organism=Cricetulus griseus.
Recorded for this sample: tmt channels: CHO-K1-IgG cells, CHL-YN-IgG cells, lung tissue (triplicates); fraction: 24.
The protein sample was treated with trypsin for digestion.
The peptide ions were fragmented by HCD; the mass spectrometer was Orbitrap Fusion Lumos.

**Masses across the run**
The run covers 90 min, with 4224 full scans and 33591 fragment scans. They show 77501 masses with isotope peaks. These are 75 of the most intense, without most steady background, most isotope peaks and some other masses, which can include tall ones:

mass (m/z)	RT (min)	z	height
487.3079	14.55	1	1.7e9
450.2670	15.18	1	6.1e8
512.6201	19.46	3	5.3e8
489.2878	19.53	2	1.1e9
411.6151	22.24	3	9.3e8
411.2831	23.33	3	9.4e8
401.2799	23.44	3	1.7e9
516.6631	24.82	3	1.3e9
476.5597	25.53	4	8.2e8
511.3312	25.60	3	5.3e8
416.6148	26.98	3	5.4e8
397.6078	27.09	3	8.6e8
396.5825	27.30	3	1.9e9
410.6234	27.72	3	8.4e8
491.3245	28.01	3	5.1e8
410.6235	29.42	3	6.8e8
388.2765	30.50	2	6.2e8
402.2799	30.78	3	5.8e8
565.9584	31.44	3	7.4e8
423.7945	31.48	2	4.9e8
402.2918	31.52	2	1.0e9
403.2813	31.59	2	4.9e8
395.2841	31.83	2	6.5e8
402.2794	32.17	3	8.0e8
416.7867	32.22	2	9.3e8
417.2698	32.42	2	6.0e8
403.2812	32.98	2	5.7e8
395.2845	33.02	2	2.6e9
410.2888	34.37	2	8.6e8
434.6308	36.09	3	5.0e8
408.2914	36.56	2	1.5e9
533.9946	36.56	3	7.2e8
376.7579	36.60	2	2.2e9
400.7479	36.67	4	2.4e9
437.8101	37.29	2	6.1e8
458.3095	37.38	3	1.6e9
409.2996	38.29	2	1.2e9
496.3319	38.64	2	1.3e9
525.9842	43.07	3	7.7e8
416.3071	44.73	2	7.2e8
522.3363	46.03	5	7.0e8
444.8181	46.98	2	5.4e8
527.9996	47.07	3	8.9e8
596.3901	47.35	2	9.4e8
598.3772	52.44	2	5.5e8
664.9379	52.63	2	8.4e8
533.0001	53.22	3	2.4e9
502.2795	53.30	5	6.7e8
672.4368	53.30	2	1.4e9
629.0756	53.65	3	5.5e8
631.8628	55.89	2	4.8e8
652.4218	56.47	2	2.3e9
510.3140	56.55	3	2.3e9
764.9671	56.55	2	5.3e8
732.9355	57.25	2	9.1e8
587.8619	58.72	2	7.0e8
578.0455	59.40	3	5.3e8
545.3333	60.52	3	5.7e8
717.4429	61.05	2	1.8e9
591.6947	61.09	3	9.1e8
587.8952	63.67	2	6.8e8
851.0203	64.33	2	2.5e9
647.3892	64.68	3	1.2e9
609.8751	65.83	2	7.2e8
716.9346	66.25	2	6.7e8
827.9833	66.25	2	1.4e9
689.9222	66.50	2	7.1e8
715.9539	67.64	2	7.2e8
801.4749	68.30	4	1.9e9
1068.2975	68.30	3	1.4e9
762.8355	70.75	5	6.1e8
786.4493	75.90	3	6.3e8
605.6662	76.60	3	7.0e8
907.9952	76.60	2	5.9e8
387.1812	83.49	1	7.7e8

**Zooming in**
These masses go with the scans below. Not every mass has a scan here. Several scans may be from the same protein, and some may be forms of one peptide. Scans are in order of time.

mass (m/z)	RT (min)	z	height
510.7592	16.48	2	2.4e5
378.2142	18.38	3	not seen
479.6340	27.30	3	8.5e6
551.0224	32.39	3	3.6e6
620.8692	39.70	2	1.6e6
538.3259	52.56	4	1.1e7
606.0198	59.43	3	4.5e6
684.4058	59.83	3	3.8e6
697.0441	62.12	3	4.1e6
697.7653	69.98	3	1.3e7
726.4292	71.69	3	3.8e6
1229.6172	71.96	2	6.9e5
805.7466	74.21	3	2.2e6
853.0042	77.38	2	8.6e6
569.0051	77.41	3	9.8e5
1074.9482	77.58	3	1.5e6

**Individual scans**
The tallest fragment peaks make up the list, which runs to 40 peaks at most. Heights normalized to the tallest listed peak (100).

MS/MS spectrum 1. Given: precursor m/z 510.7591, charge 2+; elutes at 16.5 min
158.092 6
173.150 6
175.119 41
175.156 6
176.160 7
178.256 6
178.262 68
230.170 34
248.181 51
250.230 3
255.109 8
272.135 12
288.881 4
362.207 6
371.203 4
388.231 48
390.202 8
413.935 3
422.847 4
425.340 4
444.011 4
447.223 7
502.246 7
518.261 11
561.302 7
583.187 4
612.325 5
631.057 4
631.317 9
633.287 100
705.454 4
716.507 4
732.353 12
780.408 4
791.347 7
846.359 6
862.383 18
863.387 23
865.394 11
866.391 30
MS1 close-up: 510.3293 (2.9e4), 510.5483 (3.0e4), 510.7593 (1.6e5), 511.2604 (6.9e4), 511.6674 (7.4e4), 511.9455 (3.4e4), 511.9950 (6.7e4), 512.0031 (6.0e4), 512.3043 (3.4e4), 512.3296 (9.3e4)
Suggested sequence: (tmt)-C(cam)GADVNR, secure
Assignments: 175.12 [y1+], 388.23 [y3+], 631.32 [y6+], 390.20 [b1+], 447.22 [b2+], 518.26 [b3+], 633.29 [b4+], 732.35 [b5+], 158.09 [y1-NH3+], 272.14 [y2-NH3+], 371.20 [y3-NH3+], 362.21 [a1+], 502.25 [parent-NH3++], 230.17 [cleaved tag]

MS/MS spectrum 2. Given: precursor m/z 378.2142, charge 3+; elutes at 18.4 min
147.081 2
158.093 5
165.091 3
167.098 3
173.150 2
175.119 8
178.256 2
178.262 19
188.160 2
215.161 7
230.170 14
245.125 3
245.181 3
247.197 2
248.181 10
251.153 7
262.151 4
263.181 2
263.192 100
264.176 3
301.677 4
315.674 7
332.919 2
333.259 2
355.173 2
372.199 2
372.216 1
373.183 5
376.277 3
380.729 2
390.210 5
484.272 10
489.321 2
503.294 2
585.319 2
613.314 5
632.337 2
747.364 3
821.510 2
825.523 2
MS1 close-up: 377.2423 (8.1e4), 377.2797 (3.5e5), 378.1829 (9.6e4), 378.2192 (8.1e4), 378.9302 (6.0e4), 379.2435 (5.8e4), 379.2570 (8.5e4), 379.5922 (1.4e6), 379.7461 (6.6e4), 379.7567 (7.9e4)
Suggested sequence: (tmt)-RDELQSR, secure
Assignments: 175.12 [y1+], 262.15 [y2+], 390.21 [y3+], 503.29 [y4+], 632.34 [y5+], 747.36 [y6+], 251.15 [b2++], 315.67 [b3++], 372.22 [b4++], 158.09 [y1-NH3+], 245.13 [y2-NH3+], 372.20 [y3-H2O+], 373.18 [y3-NH3+], 484.27 [b2-NH3+], 613.31 [b3-NH3+], 230.17 [cleaved tag]

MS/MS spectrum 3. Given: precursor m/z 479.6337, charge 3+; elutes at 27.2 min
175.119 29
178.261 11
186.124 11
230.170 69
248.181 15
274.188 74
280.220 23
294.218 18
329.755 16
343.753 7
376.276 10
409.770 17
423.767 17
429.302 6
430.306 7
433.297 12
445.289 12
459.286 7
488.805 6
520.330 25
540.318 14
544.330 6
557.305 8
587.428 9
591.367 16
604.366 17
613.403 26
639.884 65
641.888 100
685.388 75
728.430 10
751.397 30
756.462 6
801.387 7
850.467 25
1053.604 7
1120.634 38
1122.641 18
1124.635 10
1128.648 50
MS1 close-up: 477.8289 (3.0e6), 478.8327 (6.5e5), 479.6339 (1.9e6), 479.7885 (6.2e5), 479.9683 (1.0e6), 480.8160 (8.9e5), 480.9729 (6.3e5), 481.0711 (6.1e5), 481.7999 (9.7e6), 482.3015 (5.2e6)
Suggested sequence: (tmt)-K(tmt)VC(cam)ASGK(tmt), secure
Assignments: 376.28 [y1+], 433.30 [y2+], 520.33 [y3+], 591.37 [y4+], 751.40 [y5+], 850.47 [y6+], 587.43 [b1+], 294.22 [b1++], 343.75 [b2++], 423.77 [b3++], 459.29 [b4++], 230.17 [cleaved tag]

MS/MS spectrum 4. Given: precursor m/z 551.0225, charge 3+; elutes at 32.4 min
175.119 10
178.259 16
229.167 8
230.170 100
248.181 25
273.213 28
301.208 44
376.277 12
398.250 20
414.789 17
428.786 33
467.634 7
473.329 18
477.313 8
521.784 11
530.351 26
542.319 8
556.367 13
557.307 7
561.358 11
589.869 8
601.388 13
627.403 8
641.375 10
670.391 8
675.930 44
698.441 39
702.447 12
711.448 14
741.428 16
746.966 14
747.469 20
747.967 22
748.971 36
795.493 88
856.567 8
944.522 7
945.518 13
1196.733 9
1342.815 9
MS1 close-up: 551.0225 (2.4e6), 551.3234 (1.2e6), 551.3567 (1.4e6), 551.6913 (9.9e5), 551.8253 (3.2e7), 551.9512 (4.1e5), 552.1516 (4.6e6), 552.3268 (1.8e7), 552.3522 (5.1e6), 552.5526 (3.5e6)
Suggested sequence: (tmt)-APTK(tmt)PPAGPK(tmt), secure
Assignments: 376.28 [y1+], 473.33 [y2+], 530.35 [y3+], 601.39 [y4+], 698.44 [y5+], 795.49 [y6+], 398.25 [y6++], 627.40 [y8++], 675.93 [y9++], 301.21 [b1+], 856.57 [b4+], 428.79 [b4++], 477.31 [b5++], 561.36 [b7++], 589.87 [b8++], 273.21 [a1+], 556.37 [internal-PTK(tmt)], 230.17 [cleaved tag]

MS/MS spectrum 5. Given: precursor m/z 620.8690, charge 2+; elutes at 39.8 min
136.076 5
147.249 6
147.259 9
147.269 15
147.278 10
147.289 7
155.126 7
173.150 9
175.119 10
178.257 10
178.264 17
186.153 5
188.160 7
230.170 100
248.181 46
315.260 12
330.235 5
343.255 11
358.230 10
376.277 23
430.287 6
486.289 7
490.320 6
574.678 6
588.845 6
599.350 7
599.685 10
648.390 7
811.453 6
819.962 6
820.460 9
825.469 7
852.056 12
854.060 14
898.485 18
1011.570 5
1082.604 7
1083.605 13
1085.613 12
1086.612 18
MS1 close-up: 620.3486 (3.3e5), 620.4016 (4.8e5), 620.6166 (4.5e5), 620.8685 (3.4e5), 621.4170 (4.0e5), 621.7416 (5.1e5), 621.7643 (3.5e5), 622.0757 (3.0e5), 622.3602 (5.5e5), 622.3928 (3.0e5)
Suggested sequence: (tmt)-ISYGTNK(tmt), secure
Assignments: 376.28 [y1+], 490.32 [y2+], 648.39 [y4+], 811.45 [y5+], 898.49 [y6+], 343.26 [b1+], 430.29 [b2+], 315.26 [a1+], 136.08 [imm. Y], 230.17 [cleaved tag]

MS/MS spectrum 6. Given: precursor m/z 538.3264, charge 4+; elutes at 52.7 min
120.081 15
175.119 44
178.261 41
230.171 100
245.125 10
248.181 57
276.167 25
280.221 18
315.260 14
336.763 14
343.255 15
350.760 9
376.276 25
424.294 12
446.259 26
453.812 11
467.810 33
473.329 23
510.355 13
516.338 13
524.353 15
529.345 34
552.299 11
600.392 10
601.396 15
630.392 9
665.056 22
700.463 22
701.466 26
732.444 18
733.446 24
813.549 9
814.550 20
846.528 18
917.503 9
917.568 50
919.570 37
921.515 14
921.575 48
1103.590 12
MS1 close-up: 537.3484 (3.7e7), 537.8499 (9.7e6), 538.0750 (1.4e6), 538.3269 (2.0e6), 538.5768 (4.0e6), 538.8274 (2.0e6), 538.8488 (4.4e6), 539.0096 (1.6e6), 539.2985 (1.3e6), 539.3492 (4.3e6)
Suggested sequence: (tmt)-K(tmt)IFSIPDEK(tmt)ETR, secure
Assignments: 175.12 [y1+], 276.17 [y2+], 446.26 [y5++], 1103.59 [y7+], 552.30 [y7++], 350.76 [b2++], 424.29 [b3++], 467.81 [b4++], 524.35 [b5++], 630.39 [b7++], 120.08 [imm. F], 230.17 [cleaved tag]

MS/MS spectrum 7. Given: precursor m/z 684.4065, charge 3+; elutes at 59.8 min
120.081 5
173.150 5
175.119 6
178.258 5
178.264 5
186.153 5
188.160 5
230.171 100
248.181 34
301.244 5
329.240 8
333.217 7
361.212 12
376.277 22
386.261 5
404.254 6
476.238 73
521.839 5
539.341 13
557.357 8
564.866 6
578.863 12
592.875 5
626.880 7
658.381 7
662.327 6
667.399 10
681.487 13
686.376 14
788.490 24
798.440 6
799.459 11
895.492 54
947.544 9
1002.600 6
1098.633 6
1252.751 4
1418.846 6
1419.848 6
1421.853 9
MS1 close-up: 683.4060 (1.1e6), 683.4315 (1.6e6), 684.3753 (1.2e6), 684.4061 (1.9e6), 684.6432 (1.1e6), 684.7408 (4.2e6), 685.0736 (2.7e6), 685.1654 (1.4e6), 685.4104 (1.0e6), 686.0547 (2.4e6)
Suggested sequence: (tmt)-MDPLIK(tmt)PMQYK(tmt), secure
Assignments: 376.28 [y1+], 539.34 [y2+], 667.40 [y3+], 798.44 [y4+], 895.49 [y5+], 1252.75 [y6+], 626.88 [y6++], 788.49 [y9++], 361.21 [b1+], 476.24 [b2+], 686.38 [b4+], 799.46 [b5+], 578.86 [b6++], 333.22 [a1+], 658.38 [a4+], 681.49 [internal-PLIK(tmt)], 230.17 [cleaved tag]

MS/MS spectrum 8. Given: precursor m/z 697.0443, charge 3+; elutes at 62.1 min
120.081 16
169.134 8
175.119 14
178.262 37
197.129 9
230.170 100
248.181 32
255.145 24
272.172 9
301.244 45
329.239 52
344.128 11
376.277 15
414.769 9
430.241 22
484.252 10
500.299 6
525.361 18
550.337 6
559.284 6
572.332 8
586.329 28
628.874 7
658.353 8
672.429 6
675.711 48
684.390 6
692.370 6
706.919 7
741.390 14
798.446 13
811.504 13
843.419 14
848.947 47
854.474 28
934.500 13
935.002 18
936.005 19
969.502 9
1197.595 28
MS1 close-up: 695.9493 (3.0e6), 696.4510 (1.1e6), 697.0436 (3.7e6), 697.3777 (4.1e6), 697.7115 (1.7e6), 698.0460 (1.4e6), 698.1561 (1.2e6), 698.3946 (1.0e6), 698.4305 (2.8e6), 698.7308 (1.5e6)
Suggested sequence: (tmt)-VPVFRPMDLM(ox)VEASPR, probable
Assignments: 175.12 [y1+], 272.17 [y2+], 430.24 [y4+], 559.28 [y5+], 658.35 [y6+], 329.24 [b1+], 525.36 [b3+], 672.43 [b4+], 414.77 [b5++], 586.33 [b8++], 255.15 [y2-NH3+], 741.39 [y7-CH4SO+], 854.47 [y8-CH4SO+], 969.50 [y9-CH4SO+], 1197.60 [y11-CH4SO+], 811.50 [b5-NH3+], 301.24 [a1+], 675.71 [parent-CH4SO+++], 344.13 [internal-PMD], 500.30 [internal-PVFR], 120.08 [imm. F], 230.17 [cleaved tag]

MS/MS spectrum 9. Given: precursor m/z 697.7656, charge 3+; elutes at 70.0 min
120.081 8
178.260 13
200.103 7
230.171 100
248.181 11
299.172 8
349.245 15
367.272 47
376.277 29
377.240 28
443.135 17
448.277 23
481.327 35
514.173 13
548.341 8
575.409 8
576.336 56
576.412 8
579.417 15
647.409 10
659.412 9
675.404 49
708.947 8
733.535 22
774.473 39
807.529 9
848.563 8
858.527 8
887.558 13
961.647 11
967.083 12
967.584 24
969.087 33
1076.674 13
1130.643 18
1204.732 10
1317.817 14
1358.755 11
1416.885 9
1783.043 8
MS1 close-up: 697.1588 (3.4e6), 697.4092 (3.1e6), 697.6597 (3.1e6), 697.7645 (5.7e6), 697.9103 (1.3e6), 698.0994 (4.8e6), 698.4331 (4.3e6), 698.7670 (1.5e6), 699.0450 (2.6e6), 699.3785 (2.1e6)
Suggested sequence: (tmt)-FAQVVLQDLDK(tmt)K(tmt), secure
Assignments: 376.28 [y1+], 733.54 [y2+], 367.27 [y2++], 848.56 [y3+], 961.65 [y4+], 481.33 [y4++], 1076.67 [y5+], 1204.73 [y6+], 1317.82 [y7+], 659.41 [y7++], 1416.89 [y8+], 708.95 [y8++], 377.24 [b1+], 448.28 [b2+], 576.34 [b3+], 675.40 [b4+], 774.47 [b5+], 887.56 [b6+], 1130.64 [b8+], 1358.76 [b10+], 349.25 [a1+], 548.34 [a3+], 647.41 [a4+], 200.10 [internal-AQ], 299.17 [internal-AQV], 120.08 [imm. F], 230.17 [cleaved tag]

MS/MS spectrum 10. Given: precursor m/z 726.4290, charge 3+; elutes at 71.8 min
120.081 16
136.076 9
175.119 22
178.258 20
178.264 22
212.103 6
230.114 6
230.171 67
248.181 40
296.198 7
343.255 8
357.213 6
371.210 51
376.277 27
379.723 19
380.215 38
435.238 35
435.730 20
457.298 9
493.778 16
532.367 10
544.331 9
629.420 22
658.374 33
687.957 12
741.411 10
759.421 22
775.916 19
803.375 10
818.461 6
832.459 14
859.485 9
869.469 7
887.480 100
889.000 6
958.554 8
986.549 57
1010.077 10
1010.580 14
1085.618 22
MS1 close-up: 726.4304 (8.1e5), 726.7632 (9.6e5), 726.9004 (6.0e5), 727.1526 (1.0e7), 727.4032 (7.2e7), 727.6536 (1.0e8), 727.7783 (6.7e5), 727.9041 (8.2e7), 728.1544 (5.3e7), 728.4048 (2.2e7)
Suggested sequence: (tmt)-NNTEDK(tmt)LYNLLLLR, probable
Assignments: 175.12 [y1+], 687.96 [y9++], 803.38 [b5+], 775.92 [b9++], 832.46 [b10++], 889.00 [b11++], 136.08 [imm. Y], 230.17 [cleaved tag]

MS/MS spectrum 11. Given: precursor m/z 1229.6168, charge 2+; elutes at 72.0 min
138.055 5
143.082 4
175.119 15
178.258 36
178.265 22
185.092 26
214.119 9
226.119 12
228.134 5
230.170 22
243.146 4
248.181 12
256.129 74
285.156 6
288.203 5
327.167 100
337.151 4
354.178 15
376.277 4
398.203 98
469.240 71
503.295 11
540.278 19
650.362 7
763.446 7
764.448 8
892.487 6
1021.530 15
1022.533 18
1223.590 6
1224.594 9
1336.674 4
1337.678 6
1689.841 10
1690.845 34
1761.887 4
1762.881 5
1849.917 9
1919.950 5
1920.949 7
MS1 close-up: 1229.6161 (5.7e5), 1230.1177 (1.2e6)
Suggested sequence: (ac)-AAAAAAAASAPQQLSDEELFSQLR, secure
Assignments: 175.12 [y1+], 288.20 [y2+], 503.30 [y4+], 650.36 [y5+], 763.45 [y6+], 892.49 [y7+], 1021.53 [y8+], 1223.59 [y10+], 1336.67 [y11+], 1689.84 [y14+], 185.09 [b2+], 256.13 [b3+], 327.17 [b4+], 398.20 [b5+], 469.24 [b6+], 540.28 [b7+], 228.13 [a3+], 143.08 [internal-AA], 214.12 [internal-AAA], 226.12 [internal-PQ], 285.16 [internal-AAAA], 354.18 [internal-PQQ], 1022.53 [y8+ isotope], 1337.68 [y11+ isotope]

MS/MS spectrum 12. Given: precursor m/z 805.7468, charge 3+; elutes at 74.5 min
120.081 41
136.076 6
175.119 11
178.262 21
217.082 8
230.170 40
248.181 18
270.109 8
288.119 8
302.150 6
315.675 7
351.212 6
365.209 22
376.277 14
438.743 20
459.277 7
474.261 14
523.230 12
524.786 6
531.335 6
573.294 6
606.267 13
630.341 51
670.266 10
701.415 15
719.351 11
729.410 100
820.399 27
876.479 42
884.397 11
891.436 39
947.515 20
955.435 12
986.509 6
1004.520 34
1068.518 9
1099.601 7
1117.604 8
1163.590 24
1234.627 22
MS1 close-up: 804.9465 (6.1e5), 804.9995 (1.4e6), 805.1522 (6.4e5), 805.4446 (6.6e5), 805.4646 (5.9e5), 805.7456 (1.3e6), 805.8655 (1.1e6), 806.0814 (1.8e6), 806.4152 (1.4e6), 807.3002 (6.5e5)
Suggested sequence: (tmt)-TQGNVFATDAILATLM(ox)SC(cam)TR, secure
Assignments: 175.12 [y1+], 523.23 [y4+], 670.27 [y5+], 884.40 [y7+], 955.44 [y8+], 1068.52 [y9+], 459.28 [b2+], 630.34 [b4+], 729.41 [b5+], 876.48 [b6+], 947.52 [b7+], 1163.59 [b9+], 1234.63 [b10+], 606.27 [y5-CH4SO+], 719.35 [y6-CH4SO+], 820.40 [y7-CH4SO+], 891.44 [y8-CH4SO+], 1004.52 [y9-CH4SO+], 1117.60 [y10-CH4SO+], 701.42 [a5+], 217.08 [internal-TD], 270.11 [internal-ATD-H2O], 288.12 [internal-ATD], 120.08 [imm. F], 230.17 [cleaved tag]

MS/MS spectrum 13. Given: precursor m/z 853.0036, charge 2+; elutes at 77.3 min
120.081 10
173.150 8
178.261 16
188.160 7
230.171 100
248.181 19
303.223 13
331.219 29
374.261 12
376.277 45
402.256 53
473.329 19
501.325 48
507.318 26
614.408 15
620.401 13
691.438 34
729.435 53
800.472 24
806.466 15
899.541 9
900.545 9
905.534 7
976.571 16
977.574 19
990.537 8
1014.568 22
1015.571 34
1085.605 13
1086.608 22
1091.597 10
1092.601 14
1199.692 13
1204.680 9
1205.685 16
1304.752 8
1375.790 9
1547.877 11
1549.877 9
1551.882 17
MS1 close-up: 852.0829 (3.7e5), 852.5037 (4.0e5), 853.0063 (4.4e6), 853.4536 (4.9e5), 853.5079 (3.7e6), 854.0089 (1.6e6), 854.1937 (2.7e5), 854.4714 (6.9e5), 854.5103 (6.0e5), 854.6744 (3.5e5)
Suggested sequence: (tmt)-TAVLDAVDALMK(tmt), secure
Assignments: 376.28 [y1+], 507.32 [y2+], 620.40 [y3+], 691.44 [y4+], 806.47 [y5+], 905.53 [y6+], 976.57 [y7+], 1091.60 [y8+], 1204.68 [y9+], 331.22 [b1+], 402.26 [b2+], 501.33 [b3+], 614.41 [b4+], 729.44 [b5+], 800.47 [b6+], 899.54 [b7+], 1014.57 [b8+], 1085.61 [b9+], 303.22 [a1+], 374.26 [a2+], 473.33 [a3+], 230.17 [cleaved tag], 900.55 [b7+ isotope], 977.57 [y7+ isotope]

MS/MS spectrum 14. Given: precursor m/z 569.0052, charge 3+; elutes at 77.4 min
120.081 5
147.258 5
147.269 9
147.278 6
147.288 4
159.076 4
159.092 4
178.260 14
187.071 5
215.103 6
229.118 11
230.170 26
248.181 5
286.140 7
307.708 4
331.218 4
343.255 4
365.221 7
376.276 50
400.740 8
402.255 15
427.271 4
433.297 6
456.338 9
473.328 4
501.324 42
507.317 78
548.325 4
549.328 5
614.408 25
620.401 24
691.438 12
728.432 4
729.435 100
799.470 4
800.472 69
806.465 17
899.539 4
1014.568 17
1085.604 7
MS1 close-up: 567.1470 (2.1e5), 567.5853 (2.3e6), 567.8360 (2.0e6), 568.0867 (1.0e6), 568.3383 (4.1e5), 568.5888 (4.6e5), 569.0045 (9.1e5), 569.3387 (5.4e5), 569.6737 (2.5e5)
The same neutral mass as scan 13, at another charge and at about the same time. Recurring here: scan 13's b7+, b8+, b9+, y1+, y2+, y3+, y4+ and y5+.
Suggested sequence: (tmt)-TAVLDAVDALMK(tmt), secure
Assignments: 376.28 [y1+], 507.32 [y2+], 620.40 [y3+], 691.44 [y4+], 806.47 [y5+], 331.22 [b1+], 402.26 [b2+], 501.32 [b3+], 614.41 [b4+], 729.44 [b5+], 800.47 [b6+], 899.54 [b7+], 1014.57 [b8+], 1085.60 [b9+], 473.33 [a3+], 159.08 [internal-DA-CO], 187.07 [internal-DA], 215.10 [internal-VD], 229.12 [internal-LD], 286.14 [internal-DAV], 230.17 [cleaved tag]

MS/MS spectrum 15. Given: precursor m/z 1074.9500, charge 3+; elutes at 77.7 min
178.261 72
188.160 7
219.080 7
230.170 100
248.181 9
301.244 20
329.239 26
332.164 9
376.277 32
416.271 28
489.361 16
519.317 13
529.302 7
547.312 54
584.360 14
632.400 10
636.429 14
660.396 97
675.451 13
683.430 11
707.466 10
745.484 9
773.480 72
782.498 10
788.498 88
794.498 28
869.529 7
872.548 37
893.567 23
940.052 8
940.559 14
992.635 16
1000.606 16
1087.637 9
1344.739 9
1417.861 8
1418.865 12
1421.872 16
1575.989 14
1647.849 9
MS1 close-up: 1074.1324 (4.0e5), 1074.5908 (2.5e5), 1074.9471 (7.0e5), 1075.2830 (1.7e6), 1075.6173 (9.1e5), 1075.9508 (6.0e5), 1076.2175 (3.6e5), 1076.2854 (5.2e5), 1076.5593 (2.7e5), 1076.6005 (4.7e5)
Suggested sequence: (tmt)-VSMLIVQQTDTSDPEK(tmt)VVSAFLK(tmt), secure
Assignments: 376.28 [y1+], 489.36 [y2+], 636.43 [y3+], 707.47 [y4+], 794.50 [y5+], 893.57 [y6+], 992.64 [y7+], 675.45 [y8++], 1575.99 [y10+], 788.50 [y10++], 940.05 [y13++], 329.24 [b1+], 416.27 [b2+], 547.31 [b3+], 660.40 [b4+], 773.48 [b5+], 872.55 [b6+], 1000.61 [b7+], 1344.74 [b10+], 1647.85 [b13+], 529.30 [b3-H2O+], 301.24 [a1+], 519.32 [a3+], 632.40 [a4+], 745.48 [a5+], 219.08 [internal-SM], 332.16 [internal-SML], 584.36 [internal-PEK(tmt)], 683.43 [internal-PEK(tmt)V], 782.50 [internal-PEK(tmt)VV], 869.53 [internal-PEK(tmt)VVS], 230.17 [cleaved tag], 940.56 [y13++ isotope]

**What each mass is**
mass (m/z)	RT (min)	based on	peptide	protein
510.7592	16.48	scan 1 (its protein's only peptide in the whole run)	(tmt)-C(cam)GADVNR	Nfkbia (rests on one peptide)
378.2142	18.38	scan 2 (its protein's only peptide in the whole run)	(tmt)-RDELQSR	TBC1 domain family member 4 (A0A8C2LH03) (rests on one peptide)
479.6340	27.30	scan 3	(tmt)-K(tmt)VC(cam)ASGK(tmt)	Serine/threonine-protein phosphatase 2A 55 kDa regulatory subunit B (G3HY75)
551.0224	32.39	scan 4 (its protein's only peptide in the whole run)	(tmt)-APTK(tmt)PPAGPK(tmt)	Eaf1 (rests on one peptide)
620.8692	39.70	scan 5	(tmt)-ISYGTNK(tmt)	Smarca5
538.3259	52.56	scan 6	(tmt)-K(tmt)IFSIPDEK(tmt)ETR	Usp15
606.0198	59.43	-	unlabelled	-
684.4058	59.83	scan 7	(tmt)-MDPLIK(tmt)PMQYK(tmt)	Usp15
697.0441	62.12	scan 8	(tmt)-VPVFRPMDLM(ox)VEASPR	Serine/threonine-protein phosphatase 2A 55 kDa regulatory subunit B (G3HY75)
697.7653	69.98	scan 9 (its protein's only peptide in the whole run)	(tmt)-FAQVVLQDLDK(tmt)K(tmt)	Hspa14 (rests on one peptide)
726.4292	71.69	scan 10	(tmt)-NNTEDK(tmt)LYNLLLLR	Usp15
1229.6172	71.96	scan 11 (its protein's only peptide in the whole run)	(ac)-AAAAAAAASAPQQLSDEELFSQLR	Lemd3 (rests on one peptide)
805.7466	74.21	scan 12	(tmt)-TQGNVFATDAILATLM(ox)SC(cam)TR	Eif3d
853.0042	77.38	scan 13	(tmt)-TAVLDAVDALMK(tmt)	Rangap1
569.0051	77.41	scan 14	(tmt)-TAVLDAVDALMK(tmt)	Rangap1
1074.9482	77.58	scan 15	(tmt)-VSMLIVQQTDTSDPEK(tmt)VVSAFLK(tmt)	Rangap1

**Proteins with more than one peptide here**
- Scans 3 and 8: 2 peptides of Serine/threonine-protein phosphatase 2A 55 kDa regulatory subunit B (I79_015996, G3HY75). These scans cover residues 164-179 and 406-412 of its 457 residues.
- Scans 6, 7 and 10: 3 peptides of Ubiquitin carboxyl-terminal hydrolase (Usp15, A0A061IRA2). These scans cover residues 167-178, 483-493 and 600-613 of its 981 residues.
- Scans 13, 14 and 15: 2 peptides of Ran GTPase-activating protein 1 (Rangap1, A0A9J7FLS2). These scans cover residues 452-474 and 487-498 of its 586 residues.